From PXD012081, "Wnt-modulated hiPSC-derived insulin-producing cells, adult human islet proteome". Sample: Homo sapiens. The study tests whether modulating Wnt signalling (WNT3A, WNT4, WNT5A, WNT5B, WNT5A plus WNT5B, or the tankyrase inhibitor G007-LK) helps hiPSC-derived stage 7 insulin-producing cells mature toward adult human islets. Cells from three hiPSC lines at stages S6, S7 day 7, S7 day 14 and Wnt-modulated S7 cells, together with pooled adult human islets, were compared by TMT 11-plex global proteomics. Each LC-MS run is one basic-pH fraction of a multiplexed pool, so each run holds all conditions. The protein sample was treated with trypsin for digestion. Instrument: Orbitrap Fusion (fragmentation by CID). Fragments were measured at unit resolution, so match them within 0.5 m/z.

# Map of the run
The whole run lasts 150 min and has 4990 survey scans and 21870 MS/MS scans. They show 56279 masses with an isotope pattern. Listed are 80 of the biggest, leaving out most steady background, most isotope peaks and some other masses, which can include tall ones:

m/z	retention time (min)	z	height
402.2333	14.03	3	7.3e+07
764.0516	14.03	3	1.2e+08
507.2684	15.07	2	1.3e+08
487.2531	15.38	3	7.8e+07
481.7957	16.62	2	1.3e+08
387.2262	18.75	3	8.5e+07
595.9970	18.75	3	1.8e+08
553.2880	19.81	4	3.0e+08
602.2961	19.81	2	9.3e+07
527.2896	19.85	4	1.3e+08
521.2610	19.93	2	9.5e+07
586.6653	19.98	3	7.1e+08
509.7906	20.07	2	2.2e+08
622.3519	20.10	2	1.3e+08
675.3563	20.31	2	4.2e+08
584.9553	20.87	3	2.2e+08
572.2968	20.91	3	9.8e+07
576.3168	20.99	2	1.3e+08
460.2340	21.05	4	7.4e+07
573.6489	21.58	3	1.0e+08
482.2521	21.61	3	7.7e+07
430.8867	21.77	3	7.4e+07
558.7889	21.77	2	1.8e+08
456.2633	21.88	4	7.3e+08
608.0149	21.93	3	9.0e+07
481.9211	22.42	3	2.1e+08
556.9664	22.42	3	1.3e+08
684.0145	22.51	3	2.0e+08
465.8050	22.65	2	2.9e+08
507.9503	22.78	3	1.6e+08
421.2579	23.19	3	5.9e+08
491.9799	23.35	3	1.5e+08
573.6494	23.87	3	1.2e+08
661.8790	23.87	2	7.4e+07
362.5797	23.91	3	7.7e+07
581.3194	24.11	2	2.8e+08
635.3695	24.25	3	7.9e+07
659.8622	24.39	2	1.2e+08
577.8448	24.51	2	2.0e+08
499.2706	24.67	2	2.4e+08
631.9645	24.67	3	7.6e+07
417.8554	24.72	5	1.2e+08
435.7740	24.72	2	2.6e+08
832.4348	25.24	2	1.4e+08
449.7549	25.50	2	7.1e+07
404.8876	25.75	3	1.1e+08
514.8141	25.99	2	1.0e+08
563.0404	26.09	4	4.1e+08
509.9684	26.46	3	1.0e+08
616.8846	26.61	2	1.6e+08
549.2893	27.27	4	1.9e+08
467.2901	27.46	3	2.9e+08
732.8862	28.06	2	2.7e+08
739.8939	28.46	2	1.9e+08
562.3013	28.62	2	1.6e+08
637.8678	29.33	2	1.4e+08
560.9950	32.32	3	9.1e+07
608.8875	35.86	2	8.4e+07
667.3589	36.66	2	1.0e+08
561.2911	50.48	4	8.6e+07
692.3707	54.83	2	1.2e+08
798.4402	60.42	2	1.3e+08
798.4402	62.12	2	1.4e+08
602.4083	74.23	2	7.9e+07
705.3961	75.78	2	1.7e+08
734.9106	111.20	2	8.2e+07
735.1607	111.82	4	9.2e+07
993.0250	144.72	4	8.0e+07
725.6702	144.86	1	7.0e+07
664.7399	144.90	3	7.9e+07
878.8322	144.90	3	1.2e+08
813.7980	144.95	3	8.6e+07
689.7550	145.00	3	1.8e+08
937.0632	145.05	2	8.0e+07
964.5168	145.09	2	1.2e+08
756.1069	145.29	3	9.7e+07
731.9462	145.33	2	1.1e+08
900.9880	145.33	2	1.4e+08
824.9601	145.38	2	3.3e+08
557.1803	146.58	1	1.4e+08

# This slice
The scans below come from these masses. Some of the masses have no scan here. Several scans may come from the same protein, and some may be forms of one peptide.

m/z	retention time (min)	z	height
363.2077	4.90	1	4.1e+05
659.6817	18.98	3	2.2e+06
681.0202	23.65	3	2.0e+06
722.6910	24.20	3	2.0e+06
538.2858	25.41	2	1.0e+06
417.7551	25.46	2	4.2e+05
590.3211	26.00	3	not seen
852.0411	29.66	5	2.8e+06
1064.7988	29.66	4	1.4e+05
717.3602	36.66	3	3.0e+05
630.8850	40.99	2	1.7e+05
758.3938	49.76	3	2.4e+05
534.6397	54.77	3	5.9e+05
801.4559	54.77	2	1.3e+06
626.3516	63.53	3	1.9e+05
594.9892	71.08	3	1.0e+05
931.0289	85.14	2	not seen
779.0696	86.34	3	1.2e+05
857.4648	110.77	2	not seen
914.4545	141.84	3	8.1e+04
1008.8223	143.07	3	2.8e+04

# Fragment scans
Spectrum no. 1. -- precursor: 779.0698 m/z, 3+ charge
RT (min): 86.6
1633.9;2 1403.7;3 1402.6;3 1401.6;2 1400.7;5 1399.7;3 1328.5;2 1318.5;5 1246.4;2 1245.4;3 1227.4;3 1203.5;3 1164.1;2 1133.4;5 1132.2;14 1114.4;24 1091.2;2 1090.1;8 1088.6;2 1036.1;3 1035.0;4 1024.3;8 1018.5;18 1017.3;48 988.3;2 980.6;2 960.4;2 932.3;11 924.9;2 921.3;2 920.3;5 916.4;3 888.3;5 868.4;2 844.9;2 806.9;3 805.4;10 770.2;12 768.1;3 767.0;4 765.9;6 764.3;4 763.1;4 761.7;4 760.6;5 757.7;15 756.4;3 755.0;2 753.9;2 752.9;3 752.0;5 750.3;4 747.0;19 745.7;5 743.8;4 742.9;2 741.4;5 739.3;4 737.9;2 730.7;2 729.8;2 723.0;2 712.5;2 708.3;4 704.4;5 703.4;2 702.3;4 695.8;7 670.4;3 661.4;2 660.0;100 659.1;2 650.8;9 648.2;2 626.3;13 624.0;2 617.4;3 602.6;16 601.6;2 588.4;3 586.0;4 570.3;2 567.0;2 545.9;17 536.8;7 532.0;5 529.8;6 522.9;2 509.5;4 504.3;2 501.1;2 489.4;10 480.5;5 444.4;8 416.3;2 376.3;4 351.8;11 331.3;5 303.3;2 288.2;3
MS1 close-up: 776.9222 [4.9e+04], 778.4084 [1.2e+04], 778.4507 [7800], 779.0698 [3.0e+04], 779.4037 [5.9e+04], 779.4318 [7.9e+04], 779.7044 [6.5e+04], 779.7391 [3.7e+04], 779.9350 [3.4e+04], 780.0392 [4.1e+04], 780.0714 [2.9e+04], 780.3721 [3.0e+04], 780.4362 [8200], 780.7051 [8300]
Putative IDs:
1. (+229.16)-RGSGDTSSLIDPDTSLSELR (prob. 99%)
Protein: Leucine-rich repeat flightless-interacting protein 2 (LRRFIP2, Q9Y608)
Peak labels: [(288.2, "y2"), (805.4, "y7"), (920.3, "y8"), (1017.3, "y9"), (1132.2, "y10"), (1245.4, "y11"), (702.3, "b5"), (351.8, "b5(2+)"), (489.4, "b8(2+)"), (1090.1, "b9"), (545.9, "b9(2+)"), (1203.5, "b10"), (602.6, "b10(2+)"), (1318.5, "b11"), (660.0, "b11(2+)"), (708.3, "b12(2+)"), (765.9, "b13(2+)"), (916.4, "b16(2+)"), (1024.3, "b18(2+)"), (1114.4, "y10-18"), (650.8, "b11-18(2+)"), (703.4, "b5 M+1"), (921.3, "y8 M+1"), (1018.5, "y9 M+1"), (1091.2, "b9 M+1"), (1133.4, "y10 M+1"), (1246.4, "y11 M+1")]

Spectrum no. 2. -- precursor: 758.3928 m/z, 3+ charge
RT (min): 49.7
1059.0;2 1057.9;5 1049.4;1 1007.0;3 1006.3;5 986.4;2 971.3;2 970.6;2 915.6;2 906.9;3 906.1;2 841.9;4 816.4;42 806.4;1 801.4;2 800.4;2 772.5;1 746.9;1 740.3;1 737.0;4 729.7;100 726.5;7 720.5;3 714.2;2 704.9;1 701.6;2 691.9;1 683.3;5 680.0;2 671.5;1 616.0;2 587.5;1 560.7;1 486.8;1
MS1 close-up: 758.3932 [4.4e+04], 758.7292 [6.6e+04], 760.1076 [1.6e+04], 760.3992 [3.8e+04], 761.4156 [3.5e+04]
Putative IDs:
1. (+229.16)-SEALAVDGAGK(+229.16)PGAEEAQD (prob. 99%)
Protein: Chromogranin-A (CHGA, P10645)
Peak labels: [(816.4, "y8"), (915.6, "b7"), (729.7, "b11(2+)"), (841.9, "b14(2+)"), (906.9, "b15(2+)"), (971.3, "b16(2+)"), (1007.0, "b17(2+)"), (720.5, "b11-18(2+)")]

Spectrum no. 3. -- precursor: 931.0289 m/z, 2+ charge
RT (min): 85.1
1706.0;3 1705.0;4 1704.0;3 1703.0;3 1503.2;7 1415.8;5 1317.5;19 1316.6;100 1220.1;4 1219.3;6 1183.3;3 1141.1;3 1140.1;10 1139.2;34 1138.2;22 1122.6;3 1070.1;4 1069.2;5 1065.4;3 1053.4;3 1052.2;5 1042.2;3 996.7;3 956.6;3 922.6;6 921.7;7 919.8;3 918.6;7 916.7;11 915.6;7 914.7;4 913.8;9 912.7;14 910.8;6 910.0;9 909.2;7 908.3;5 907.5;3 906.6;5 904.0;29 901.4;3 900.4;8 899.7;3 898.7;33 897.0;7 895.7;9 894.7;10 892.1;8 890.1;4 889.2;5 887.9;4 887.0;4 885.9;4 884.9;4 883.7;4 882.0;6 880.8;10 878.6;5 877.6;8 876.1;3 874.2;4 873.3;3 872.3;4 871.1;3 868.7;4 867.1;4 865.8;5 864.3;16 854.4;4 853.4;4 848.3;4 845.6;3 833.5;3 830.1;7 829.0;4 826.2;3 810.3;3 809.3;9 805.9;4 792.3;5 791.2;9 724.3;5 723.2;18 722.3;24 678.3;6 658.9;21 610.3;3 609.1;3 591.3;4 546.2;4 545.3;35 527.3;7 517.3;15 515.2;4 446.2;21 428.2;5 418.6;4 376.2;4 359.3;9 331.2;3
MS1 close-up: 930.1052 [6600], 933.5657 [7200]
Putative IDs:
1. (+229.16)-ESVPPSIIMSSQK(+229.16) (prob. 99%)
Protein: NADH dehydrogenase [ubiquinone] 1 alpha subcomplex subunit 7 (NDUFA7, O95182)
Peak labels: [(376.2, "y1"), (591.3, "y3"), (678.3, "y4"), (809.3, "y5"), (1122.6, "y8"), (1316.6, "y10"), (658.9, "y10(2+)"), (1415.8, "y11"), (359.3, "b1"), (446.2, "b2"), (545.3, "b3"), (428.2, "b2-18"), (527.3, "b3-18"), (331.2, "a1"), (517.3, "a3"), (546.2, "b3 M+1"), (810.3, "y5 M+1"), (1317.5, "y10 M+1")]

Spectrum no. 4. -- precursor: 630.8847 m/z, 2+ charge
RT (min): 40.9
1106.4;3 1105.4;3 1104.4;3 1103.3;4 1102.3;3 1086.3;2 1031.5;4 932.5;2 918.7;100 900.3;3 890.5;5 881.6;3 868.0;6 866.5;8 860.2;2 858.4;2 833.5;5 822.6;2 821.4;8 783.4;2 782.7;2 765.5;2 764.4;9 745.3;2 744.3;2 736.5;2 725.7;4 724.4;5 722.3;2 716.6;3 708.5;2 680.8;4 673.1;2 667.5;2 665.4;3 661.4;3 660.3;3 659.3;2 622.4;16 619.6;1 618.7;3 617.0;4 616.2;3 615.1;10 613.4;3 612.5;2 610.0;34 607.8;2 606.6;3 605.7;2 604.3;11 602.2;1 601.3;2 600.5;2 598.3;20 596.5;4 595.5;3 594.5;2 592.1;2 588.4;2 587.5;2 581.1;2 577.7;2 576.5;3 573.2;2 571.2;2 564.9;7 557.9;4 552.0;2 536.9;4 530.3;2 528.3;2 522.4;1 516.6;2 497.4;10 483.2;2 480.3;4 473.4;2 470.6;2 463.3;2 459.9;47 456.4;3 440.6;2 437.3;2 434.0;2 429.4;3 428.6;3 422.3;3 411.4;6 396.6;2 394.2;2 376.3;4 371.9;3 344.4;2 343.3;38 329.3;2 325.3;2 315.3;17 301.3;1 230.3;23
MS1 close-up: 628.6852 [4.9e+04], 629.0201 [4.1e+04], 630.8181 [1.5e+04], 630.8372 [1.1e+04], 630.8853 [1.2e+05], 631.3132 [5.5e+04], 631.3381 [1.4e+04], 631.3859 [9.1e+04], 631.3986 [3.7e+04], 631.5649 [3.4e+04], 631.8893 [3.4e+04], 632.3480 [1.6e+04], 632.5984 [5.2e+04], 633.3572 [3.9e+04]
Putative IDs:
1. (+229.16)-LPPGAVPPGAR (prob. 99%)
Protein: Proteasome inhibitor PI31 subunit (PSMF1, Q92530)
Peak labels: [(497.4, "y5"), (596.5, "y6"), (667.5, "y7"), (724.4, "y8"), (918.7, "y10"), (459.9, "y10(2+)"), (343.3, "b1"), (594.5, "b4"), (665.4, "b5"), (764.4, "b6"), (480.3, "y5-17"), (422.3, "b2-18"), (576.5, "b4-18"), (315.3, "a1"), (765.5, "b6 M+1")]

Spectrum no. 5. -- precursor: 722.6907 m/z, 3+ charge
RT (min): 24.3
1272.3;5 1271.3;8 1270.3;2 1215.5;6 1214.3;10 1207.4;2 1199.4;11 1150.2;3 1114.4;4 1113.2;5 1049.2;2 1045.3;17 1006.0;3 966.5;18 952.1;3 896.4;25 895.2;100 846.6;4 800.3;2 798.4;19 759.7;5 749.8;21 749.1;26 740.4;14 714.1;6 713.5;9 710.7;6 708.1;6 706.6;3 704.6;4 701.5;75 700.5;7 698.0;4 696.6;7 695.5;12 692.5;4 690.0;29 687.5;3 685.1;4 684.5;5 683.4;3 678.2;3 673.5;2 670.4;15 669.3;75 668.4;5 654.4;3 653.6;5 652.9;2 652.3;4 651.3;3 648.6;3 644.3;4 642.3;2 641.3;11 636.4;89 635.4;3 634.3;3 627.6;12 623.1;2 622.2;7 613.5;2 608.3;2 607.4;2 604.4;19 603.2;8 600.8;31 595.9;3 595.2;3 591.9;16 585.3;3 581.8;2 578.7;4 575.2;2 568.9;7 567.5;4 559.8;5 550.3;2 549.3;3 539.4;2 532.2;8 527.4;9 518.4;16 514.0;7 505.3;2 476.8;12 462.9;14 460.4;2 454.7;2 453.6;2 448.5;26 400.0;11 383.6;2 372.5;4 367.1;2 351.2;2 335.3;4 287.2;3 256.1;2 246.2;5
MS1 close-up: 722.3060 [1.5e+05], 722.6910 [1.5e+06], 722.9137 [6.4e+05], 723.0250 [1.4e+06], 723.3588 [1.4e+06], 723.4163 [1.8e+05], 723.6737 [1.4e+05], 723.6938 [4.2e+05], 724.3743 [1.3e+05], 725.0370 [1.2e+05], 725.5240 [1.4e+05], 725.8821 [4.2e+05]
Putative IDs:
1. (+229.16)-GTGSHPWTM(+15.99)APPPGSTPSR (prob. 99%)
Protein: RNA-binding protein Musashi homolog 1 (MSI1, O43347)
Peak labels: [(460.4, "y4"), (604.4, "y6"), (701.5, "y7"), (798.4, "y8"), (400.0, "y8(2+)"), (895.2, "y9"), (448.5, "y9(2+)"), (966.5, "y10"), (749.8, "y14(2+)"), (287.2, "b1"), (532.2, "b4"), (669.3, "b5"), (476.8, "b7(2+)"), (527.4, "b8(2+)"), (600.8, "b9(2+)"), (636.4, "b10(2+)"), (683.4, "y7-18"), (740.4, "y14-18(2+)"), (651.3, "b5-18"), (591.9, "b9-18(2+)"), (627.6, "y18(3+) or b10-18(2+)"), (670.4, "b5 M+1"), (896.4, "y9 M+1")]

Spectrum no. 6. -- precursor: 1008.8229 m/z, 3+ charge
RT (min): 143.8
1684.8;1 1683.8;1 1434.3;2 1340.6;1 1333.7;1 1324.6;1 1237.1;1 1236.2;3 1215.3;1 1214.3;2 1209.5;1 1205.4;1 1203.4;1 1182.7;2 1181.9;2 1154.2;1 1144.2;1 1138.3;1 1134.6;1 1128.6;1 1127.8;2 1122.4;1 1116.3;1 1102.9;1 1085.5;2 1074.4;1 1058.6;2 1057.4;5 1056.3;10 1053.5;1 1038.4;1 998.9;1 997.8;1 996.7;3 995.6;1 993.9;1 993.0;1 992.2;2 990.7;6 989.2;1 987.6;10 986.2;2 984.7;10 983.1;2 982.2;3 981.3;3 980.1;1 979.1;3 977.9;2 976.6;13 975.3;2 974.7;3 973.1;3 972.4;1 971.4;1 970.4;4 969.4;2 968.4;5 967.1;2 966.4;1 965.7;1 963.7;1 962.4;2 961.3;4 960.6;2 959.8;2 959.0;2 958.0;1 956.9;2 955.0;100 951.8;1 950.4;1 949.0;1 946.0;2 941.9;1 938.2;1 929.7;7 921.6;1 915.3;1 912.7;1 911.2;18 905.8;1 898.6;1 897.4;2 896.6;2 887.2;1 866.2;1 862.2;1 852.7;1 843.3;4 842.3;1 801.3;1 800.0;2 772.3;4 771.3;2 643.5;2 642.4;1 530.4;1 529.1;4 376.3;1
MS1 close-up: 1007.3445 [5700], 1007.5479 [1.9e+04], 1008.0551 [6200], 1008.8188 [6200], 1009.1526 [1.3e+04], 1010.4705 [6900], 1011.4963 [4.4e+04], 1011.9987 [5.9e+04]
Putative IDs:
1. (+229.16)-FC(+57.02)LSETSC(+57.02)PQEDHFPPNLC(+57.02)VK(+229.16) picked at isotope +1 (prob. 98%)
Protein: E3 SUMO-protein ligase PIAS1 (PIAS1, O75925)
Peak labels: [(1056.3, "y7"), (911.2, "b13(2+)"), (984.7, "b14(2+)"), (976.6, "y14-18(2+)"), (1057.4, "y7 M+1")]

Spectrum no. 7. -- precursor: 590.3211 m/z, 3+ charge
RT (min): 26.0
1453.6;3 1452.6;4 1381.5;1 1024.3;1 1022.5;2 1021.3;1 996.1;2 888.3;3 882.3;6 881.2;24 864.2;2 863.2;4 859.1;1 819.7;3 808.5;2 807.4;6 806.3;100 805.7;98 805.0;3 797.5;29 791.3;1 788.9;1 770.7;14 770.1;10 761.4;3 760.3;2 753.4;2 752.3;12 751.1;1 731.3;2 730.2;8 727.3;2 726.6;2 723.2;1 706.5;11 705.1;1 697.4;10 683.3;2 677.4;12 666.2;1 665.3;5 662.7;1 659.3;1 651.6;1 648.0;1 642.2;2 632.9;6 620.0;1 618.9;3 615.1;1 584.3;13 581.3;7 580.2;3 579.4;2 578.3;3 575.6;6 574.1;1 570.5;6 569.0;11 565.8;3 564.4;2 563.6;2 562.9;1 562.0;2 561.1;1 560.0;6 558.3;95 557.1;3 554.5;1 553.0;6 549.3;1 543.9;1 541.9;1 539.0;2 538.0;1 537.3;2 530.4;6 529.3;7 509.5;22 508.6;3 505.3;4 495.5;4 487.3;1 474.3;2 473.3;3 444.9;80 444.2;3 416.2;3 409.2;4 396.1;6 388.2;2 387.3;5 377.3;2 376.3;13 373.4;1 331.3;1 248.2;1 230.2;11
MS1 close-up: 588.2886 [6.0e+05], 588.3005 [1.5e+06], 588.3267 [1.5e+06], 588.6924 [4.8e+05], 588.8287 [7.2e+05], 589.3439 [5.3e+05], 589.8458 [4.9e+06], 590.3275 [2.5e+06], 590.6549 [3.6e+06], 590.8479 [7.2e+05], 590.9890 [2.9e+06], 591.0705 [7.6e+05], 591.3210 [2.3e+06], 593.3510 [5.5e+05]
Putative IDs:
1. (+229.16)-WK(+229.16)DESC(+57.02)EK(+229.16) (prob. 99%)
Protein: Lithostathine-1-beta (REG1B, P48304)
Peak labels: [(376.3, "y1"), (505.3, "y2"), (665.3, "y3"), (752.3, "y4"), (881.2, "y5"), (677.4, "y7(2+)"), (416.2, "b1"), (387.3, "b2(2+)"), (888.3, "b3"), (444.9, "b3(2+)"), (509.5, "b4(2+)"), (553.0, "b5(2+)"), (632.9, "b6(2+)"), (697.4, "b7(2+)"), (584.3, "p-18(3+)"), (377.3, "y1 M+1"), (666.2, "y3 M+1"), (753.4, "y4 M+1"), (882.3, "y5 M+1")]

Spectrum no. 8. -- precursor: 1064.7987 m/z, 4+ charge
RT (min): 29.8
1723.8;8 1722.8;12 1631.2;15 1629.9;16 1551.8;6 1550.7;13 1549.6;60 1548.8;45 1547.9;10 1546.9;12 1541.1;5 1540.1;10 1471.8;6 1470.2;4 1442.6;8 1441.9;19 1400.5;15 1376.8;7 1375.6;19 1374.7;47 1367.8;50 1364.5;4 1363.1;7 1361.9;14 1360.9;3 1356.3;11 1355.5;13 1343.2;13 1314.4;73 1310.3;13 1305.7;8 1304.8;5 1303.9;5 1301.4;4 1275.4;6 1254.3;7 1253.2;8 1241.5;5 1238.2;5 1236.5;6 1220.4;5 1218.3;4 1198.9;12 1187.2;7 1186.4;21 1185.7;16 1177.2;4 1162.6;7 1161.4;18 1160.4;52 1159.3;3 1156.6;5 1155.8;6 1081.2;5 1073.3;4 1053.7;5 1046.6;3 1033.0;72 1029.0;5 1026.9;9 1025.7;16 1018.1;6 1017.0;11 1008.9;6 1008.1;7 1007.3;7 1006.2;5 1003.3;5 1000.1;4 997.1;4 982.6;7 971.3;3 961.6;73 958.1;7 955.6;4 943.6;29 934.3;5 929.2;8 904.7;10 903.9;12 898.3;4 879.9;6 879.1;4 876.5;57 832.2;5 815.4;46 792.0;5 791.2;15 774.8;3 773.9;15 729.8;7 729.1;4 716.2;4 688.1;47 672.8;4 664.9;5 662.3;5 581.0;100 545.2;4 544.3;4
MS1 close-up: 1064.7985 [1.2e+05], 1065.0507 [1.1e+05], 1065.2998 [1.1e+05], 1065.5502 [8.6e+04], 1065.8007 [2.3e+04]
Putative IDs:
1. (+229.16)-VSQGSK(+229.16)DPAEGDGAQPEETPRDGDK(+229.16)PEETQGK(+229.16) (prob. 99%)
Protein: Neutral alpha-glucosidase AB (GANAB, Q14697)
Peak labels: [(662.3, "y4"), (791.2, "y5"), (1374.7, "y8"), (773.9, "y10(2+)"), (1186.4, "y17(2+)"), (1314.4, "y20(2+)"), (876.5, "y20(3+)"), (1400.5, "y22(2+)"), (1548.8, "y25(2+)"), (1033.0, "y25(3+)"), (688.1, "b5"), (1160.4, "b7"), (581.0, "b7(2+)"), (815.4, "b12(2+)"), (943.6, "b15(2+)"), (1355.5, "b22(2+)"), (903.9, "b22(3+)"), (1441.9, "b24(2+)"), (961.6, "b24(3+)"), (1198.9, "b28(3+)"), (792.0, "y5 M+1"), (1161.4, "b7 M+1"), (1375.6, "y8 M+1")]

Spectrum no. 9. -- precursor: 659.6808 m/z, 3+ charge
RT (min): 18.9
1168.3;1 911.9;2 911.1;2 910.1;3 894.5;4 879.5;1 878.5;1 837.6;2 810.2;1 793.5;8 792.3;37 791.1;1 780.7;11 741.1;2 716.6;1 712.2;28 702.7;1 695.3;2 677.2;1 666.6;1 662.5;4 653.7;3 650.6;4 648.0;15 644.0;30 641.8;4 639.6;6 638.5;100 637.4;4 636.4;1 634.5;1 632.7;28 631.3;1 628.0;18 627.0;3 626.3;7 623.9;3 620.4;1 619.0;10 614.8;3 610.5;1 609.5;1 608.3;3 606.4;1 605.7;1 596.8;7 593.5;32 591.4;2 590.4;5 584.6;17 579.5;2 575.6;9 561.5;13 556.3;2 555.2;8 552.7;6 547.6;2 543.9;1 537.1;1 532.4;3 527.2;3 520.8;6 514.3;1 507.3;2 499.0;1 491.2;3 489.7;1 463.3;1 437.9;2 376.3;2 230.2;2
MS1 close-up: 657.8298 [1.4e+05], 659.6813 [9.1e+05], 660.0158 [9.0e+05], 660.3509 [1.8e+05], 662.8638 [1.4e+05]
Putative IDs:
1. (+42.01)-M(+15.99)NNHVSSK(+229.16)PSTMK(+229.16) (prob. 99%)
Protein: Fatty acid CoA ligase Acsl3 (ACSL3, O95573)
Peak labels: [(376.3, "y1"), (608.3, "y3"), (792.3, "y5"), (575.6, "y6(2+)"), (619.0, "y7(2+)"), (662.5, "y8(2+)"), (712.2, "y9(2+)"), (780.7, "y10(2+)"), (520.8, "y10(3+)"), (894.5, "y12(2+)"), (596.8, "y12(3+)"), (555.2, "b4"), (593.5, "b8(2+)"), (641.8, "b9(2+)"), (590.4, "y3-18"), (584.6, "b8-18(2+)"), (632.7, "b9-18(2+)"), (527.2, "a4"), (626.3, "a5"), (556.3, "b4 M+1"), (793.5, "y5 M+1")]

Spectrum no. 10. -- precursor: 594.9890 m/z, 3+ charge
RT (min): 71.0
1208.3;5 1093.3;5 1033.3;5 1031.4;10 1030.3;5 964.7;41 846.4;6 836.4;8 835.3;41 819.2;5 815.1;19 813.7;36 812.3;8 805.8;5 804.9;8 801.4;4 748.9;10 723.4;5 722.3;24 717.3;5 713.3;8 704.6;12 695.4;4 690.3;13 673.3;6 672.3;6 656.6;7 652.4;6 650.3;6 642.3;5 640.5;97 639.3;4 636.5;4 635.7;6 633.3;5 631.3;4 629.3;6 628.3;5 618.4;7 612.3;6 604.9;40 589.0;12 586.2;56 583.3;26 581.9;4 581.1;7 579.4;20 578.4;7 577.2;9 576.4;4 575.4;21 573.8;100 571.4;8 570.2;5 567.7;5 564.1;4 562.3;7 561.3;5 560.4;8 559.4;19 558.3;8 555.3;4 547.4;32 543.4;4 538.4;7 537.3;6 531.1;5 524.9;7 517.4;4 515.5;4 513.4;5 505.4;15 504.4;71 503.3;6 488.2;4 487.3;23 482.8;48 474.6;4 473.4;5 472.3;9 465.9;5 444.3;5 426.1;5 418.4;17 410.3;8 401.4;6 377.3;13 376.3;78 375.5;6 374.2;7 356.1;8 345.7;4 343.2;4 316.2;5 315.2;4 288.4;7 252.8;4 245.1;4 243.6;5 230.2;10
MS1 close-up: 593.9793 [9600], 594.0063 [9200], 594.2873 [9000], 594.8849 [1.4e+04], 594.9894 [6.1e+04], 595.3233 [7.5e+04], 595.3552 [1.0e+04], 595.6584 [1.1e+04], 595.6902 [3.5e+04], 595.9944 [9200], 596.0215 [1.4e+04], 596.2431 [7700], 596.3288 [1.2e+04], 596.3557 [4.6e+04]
Putative IDs:
1. (+229.16)-SIEYLEEDAQK(+229.16) (prob. 99%)
Protein: E1A-binding protein p400 (EP400, Q96L91)
Peak labels: [(376.3, "y1"), (504.4, "y2"), (575.4, "y3"), (690.3, "y4"), (410.3, "y5(2+)"), (559.4, "b3"), (722.3, "b4"), (835.3, "b5"), (418.4, "b5(2+)"), (964.7, "b6"), (482.8, "b6(2+)"), (547.4, "b7(2+)"), (604.9, "b8(2+)"), (640.5, "b9(2+)"), (487.3, "y2-17"), (704.6, "b10(2+) or b4-18"), (589.0, "p-18(3+)"), (377.3, "y1 M+1"), (488.2, "y2-17 M+1"), (505.4, "y2 M+1"), (560.4, "b3 M+1"), (576.4, "y3 M+1"), (723.4, "b4 M+1"), (836.4, "b5 M+1")]

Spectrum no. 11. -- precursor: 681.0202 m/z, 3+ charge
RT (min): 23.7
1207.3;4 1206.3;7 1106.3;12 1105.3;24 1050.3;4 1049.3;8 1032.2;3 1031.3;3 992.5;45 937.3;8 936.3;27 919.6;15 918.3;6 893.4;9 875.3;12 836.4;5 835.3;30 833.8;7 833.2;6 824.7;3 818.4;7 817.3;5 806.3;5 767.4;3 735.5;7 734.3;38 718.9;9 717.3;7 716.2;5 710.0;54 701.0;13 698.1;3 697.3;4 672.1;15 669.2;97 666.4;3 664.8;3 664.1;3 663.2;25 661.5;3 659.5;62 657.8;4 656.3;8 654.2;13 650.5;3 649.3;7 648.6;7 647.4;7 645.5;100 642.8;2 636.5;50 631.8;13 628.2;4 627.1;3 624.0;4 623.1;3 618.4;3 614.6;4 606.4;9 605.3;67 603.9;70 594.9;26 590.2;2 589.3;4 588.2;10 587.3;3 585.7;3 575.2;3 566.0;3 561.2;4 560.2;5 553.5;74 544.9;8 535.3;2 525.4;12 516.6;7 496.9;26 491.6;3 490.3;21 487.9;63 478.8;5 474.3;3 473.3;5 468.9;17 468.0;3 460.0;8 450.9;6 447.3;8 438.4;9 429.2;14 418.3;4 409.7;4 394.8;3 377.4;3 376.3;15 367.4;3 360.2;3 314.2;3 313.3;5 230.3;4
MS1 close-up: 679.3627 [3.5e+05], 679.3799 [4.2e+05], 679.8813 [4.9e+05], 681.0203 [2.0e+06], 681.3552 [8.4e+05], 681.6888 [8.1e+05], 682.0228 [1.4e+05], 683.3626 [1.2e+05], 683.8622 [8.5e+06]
Putative IDs:
1. (+229.16)-SNSNSSSVITTEDNK(+229.16) (prob. 99%)
Protein: Filamin A-interacting protein 1-like (FILIP1L, Q4L180)
Peak labels: [(376.3, "y1"), (490.3, "y2"), (605.3, "y3"), (734.3, "y4"), (835.3, "y5"), (936.3, "y6"), (468.9, "y6(2+)"), (525.4, "y7(2+)"), (618.4, "y9(2+)"), (893.4, "b7"), (447.3, "b7(2+)"), (992.5, "b8"), (496.9, "b8(2+)"), (553.5, "b9(2+)"), (603.9, "b10(2+)"), (654.2, "b11(2+)"), (718.9, "b12(2+)"), (587.3, "y3-18"), (588.2, "y3-17"), (875.3, "b7-18"), (438.4, "b7-18(2+)"), (487.9, "b8-18(2+)"), (594.9, "b10-18(2+)"), (645.5, "b11-18(2+)"), (710.0, "b12-18(2+)"), (377.4, "y1 M+1"), (589.3, "y3-17 M+1"), (606.4, "y3 M+1"), (735.5, "y4 M+1"), (836.4, "y5 M+1"), (937.3, "y6 M+1")]

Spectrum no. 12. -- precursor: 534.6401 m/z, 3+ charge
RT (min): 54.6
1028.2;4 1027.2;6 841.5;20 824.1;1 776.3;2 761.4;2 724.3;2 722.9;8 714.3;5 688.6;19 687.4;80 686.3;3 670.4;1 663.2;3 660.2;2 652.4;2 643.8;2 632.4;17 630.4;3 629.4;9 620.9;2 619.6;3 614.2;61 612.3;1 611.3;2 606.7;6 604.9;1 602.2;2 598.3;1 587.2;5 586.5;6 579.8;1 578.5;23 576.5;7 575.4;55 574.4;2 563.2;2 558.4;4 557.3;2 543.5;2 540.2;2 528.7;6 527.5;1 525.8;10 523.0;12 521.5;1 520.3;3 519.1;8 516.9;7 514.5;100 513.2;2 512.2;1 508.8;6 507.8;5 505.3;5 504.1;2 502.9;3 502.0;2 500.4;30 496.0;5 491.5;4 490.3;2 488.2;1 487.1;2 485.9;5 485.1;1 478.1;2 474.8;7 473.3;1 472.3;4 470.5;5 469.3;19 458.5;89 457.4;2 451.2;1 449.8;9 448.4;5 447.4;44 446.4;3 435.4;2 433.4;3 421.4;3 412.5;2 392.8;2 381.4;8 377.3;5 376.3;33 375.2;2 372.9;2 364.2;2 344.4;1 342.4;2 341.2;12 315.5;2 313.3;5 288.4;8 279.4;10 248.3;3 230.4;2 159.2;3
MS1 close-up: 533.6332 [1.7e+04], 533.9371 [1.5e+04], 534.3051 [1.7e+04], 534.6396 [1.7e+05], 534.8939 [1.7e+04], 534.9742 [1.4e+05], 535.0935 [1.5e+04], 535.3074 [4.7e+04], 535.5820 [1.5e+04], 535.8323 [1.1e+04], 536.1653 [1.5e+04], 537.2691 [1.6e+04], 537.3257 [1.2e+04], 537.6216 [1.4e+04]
Putative IDs:
1. (+229.16)-GLSAEPGWQAK(+229.16) (prob. 99%)
Protein: Chromogranin-A (CHGA, P10645)
Peak labels: [(376.3, "y1"), (447.4, "y2"), (575.4, "y3"), (288.4, "y3(2+)"), (458.5, "y6(2+)"), (523.0, "y7(2+)"), (687.4, "b5"), (841.5, "b7"), (514.5, "b8(2+)"), (578.5, "b9(2+)"), (614.2, "b10(2+)"), (469.3, "b3-18"), (159.2, "imm. W"), (377.3, "y1 M+1"), (448.4, "y2 M+1"), (470.5, "b3-18 M+1"), (576.5, "y3 M+1")]

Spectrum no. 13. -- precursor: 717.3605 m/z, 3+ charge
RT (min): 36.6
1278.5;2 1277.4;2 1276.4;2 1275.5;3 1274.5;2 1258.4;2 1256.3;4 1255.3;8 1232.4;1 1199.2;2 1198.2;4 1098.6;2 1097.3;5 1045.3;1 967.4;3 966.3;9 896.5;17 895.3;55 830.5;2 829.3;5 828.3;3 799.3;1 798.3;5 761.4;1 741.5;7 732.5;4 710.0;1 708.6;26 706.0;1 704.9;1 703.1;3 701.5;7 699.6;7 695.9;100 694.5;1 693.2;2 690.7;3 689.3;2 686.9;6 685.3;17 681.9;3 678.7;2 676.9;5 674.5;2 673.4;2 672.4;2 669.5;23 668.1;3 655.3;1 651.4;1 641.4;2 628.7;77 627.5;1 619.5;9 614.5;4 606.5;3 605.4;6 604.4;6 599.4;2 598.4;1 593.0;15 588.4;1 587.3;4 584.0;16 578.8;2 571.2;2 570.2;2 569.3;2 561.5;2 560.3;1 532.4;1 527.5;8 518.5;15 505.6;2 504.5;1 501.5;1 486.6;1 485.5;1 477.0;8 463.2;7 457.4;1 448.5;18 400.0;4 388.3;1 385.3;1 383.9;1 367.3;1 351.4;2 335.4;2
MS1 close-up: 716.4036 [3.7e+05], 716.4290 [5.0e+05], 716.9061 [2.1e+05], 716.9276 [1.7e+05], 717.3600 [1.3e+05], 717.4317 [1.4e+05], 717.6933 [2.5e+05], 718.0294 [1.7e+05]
Compared with scan 5, the neutral mass is about 15.99 Da lighter. Shared peaks include that scan's b7(2+), b8(2+), y6, y8, y9, y9(2+) and y10. Shifted by that mass, divided by the ion's charge: that scan's b9(2+) to 593.0, b10(2+) to 628.7, y14(2+) to 741.5.
Putative IDs:
1. (+229.16)-GTGSHPWTMAPPPGSTPSR (prob. 99%)
Protein: RNA-binding protein Musashi homolog 1 (MSI1, O43347)
Peak labels: [(604.4, "y6"), (798.3, "y8"), (895.3, "y9"), (448.5, "y9(2+)"), (966.3, "y10"), (1097.3, "y11"), (741.5, "y14(2+)"), (477.0, "b7(2+)"), (527.5, "b8(2+)"), (593.0, "b9(2+)"), (1255.3, "b10"), (628.7, "b10(2+)"), (676.9, "b11(2+)"), (584.0, "b9-18(2+)"), (619.5, "b10-18(2+)"), (799.3, "y8 M+1"), (967.4, "y10 M+1"), (1256.3, "b10 M+1")]

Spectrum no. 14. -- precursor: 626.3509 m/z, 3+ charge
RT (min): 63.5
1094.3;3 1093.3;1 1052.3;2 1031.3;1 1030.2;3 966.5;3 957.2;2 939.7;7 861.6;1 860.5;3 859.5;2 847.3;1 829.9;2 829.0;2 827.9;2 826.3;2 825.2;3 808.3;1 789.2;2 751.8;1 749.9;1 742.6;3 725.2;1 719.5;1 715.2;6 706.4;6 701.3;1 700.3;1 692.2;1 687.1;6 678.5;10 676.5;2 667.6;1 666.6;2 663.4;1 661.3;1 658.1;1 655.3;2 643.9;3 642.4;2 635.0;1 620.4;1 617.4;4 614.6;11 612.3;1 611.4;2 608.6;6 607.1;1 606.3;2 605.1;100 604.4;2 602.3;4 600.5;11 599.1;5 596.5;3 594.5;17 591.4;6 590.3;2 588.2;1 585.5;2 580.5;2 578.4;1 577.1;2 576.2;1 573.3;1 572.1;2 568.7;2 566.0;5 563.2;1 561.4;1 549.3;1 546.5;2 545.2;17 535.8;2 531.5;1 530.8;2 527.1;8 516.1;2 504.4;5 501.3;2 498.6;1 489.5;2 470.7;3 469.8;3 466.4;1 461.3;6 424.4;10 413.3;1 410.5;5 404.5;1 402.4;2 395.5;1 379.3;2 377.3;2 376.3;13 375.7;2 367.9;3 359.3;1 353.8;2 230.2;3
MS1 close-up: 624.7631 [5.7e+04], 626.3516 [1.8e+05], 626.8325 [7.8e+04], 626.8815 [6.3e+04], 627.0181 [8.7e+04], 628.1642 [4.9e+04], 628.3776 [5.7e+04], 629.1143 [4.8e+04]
Compared with scan 3, the neutral mass is about 15.99 Da heavier. The peaks in common include scan 3's b3, y1, y3 and y4.
Putative IDs:
1. (+229.16)-ESVPPSIIM(+15.99)SSQK(+229.16) (prob. 99%)
Protein: NADH dehydrogenase [ubiquinone] 1 alpha subcomplex subunit 7 (NDUFA7, O95182)
Peak labels: [(376.3, "y1"), (504.4, "y2"), (591.4, "y3"), (678.5, "y4"), (469.8, "y6(2+)"), (545.2, "b3"), (939.7, "b7"), (527.1, "b8(2+)"), (600.5, "b9(2+)"), (643.9, "b10(2+)"), (742.6, "b12-18(2+)"), (377.3, "y1 M+1")]

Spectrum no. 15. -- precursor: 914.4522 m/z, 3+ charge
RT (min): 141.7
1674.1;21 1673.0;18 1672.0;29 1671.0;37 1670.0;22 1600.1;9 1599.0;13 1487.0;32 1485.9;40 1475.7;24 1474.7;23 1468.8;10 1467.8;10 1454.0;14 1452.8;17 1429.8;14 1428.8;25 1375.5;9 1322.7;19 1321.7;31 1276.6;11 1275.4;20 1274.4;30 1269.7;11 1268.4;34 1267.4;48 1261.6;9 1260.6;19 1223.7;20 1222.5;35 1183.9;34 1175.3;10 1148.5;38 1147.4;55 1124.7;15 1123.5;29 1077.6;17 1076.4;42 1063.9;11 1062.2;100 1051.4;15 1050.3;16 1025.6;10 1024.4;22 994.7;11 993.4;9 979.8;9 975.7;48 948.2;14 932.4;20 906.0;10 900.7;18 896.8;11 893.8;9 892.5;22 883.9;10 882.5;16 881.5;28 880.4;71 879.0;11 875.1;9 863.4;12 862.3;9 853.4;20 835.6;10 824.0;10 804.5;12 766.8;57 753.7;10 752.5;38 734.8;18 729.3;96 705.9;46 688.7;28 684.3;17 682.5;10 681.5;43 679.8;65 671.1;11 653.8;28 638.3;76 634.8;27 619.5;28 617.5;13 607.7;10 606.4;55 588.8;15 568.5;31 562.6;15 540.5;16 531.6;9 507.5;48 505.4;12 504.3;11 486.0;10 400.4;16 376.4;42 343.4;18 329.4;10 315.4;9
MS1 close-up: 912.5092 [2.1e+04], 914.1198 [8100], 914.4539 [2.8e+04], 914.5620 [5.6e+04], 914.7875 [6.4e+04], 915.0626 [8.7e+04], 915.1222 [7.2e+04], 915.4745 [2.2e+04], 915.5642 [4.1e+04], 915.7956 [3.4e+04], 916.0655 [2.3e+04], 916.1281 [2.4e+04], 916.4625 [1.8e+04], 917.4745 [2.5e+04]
Putative IDs:
1. (+229.16)-VPDSC(+57.02)C(+57.02)INVTVGC(+57.02)GINFNEK(+229.16) (prob. 99%)
Protein: CD63 antigen (CD63, P08962)
Peak labels: [(376.4, "y1"), (505.4, "y2"), (619.5, "y3"), (880.4, "y5"), (1267.4, "y9"), (684.3, "y10(2+)"), (1467.8, "y11"), (734.8, "y11(2+)"), (329.4, "b1"), (1274.4, "b9"), (1375.5, "b10"), (688.7, "b10(2+)"), (1474.7, "b11"), (766.8, "b12(2+)"), (875.1, "b14(2+)"), (1062.2, "b17(2+)"), (1183.9, "b19(2+)"), (863.4, "y5-17"), (881.5, "y5 M+1"), (1268.4, "y9 M+1"), (1275.4, "b9 M+1"), (1468.8, "y11 M+1"), (1475.7, "b11 M+1")]

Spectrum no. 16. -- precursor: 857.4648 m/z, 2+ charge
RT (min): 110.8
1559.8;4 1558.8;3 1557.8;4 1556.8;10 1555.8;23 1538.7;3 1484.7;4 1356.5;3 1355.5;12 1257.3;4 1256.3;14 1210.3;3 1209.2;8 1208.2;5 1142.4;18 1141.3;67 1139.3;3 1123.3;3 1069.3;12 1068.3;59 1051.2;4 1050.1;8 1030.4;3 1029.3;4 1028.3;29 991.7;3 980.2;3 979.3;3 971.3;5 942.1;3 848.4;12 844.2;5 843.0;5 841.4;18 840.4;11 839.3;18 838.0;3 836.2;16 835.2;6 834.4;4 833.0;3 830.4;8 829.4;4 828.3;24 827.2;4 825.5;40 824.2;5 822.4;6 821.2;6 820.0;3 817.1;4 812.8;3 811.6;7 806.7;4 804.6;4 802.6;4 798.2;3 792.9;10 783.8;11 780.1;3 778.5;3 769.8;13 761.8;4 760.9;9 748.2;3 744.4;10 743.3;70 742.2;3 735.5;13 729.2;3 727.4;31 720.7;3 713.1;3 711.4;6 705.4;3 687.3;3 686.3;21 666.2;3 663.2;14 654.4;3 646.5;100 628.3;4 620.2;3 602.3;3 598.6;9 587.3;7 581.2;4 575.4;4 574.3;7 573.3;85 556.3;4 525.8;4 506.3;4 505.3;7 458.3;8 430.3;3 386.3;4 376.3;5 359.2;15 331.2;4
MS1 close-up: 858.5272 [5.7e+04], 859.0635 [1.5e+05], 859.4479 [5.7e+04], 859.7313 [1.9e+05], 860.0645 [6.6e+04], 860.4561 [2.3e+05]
Putative IDs:
1. (+229.16)-EVDIGIPDATGRLE (prob. 99%)
Protein: Transitional endoplasmic reticulum ATPase (VCP, P55072)
Peak labels: [(646.5, "y6"), (971.3, "y9"), (1028.3, "y10"), (1141.3, "y11"), (1256.3, "y12"), (1355.5, "y13"), (359.2, "b1"), (458.3, "b2"), (573.3, "b3"), (686.3, "b4"), (743.3, "b5"), (1068.3, "b8"), (727.4, "b12(2+)"), (783.8, "b13(2+)"), (628.3, "y6-18"), (839.3, "b6-17"), (331.2, "a1"), (828.3, "a6"), (848.4, "p-18(2+)"), (574.3, "b3 M+1"), (687.3, "b4 M+1"), (744.4, "b5 M+1"), (840.4, "b6-17 M+1"), (1029.3, "y10 M+1"), (1069.3, "b8 M+1"), (1142.4, "y11 M+1"), (1257.3, "y12 M+1"), (1356.5, "y13 M+1")]

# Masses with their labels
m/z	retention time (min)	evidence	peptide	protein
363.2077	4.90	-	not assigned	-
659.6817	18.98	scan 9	(+42.01)-M(+15.99)NNHVSSK(+229.16)PSTMK(+229.16)	ACSL3
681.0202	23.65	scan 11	(+229.16)-SNSNSSSVITTEDNK(+229.16)	FILIP1L
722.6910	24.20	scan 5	(+229.16)-GTGSHPWTM(+15.99)APPPGSTPSR	MSI1
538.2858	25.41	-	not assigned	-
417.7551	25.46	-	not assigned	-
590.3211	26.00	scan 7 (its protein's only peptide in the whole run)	(+229.16)-WK(+229.16)DESC(+57.02)EK(+229.16)	REG1B (rests on one peptide)
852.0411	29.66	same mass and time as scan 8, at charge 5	(+229.16)-VSQGSK(+229.16)DPAEGDGAQPEETPRDGDK(+229.16)PEETQGK(+229.16)	GANAB
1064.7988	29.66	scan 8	(+229.16)-VSQGSK(+229.16)DPAEGDGAQPEETPRDGDK(+229.16)PEETQGK(+229.16)	GANAB
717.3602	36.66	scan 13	(+229.16)-GTGSHPWTMAPPPGSTPSR	MSI1
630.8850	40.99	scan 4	(+229.16)-LPPGAVPPGAR	PSMF1
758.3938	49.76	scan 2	(+229.16)-SEALAVDGAGK(+229.16)PGAEEAQD	CHGA
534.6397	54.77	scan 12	(+229.16)-GLSAEPGWQAK(+229.16)	CHGA
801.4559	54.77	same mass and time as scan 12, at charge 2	(+229.16)-GLSAEPGWQAK(+229.16)	CHGA
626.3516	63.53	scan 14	(+229.16)-ESVPPSIIM(+15.99)SSQK(+229.16)	NDUFA7
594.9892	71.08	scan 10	(+229.16)-SIEYLEEDAQK(+229.16)	EP400
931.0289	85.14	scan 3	(+229.16)-ESVPPSIIMSSQK(+229.16)	NDUFA7
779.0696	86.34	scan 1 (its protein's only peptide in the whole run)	(+229.16)-RGSGDTSSLIDPDTSLSELR	LRRFIP2 (rests on one peptide)
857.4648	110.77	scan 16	(+229.16)-EVDIGIPDATGRLE	VCP
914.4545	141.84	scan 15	(+229.16)-VPDSC(+57.02)C(+57.02)INVTVGC(+57.02)GINFNEK(+229.16)	CD63
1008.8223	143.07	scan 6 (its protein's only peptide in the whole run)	(+229.16)-FC(+57.02)LSETSC(+57.02)PQEDHFPPNLC(+57.02)VK(+229.16) picked at isotope +1	PIAS1 (rests on one peptide)

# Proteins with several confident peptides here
- Scans 2 and 12: 2 peptides of Chromogranin-A (CHGA, P10645). These scans cover residues 216-226 and 272-290 of its 457 residues.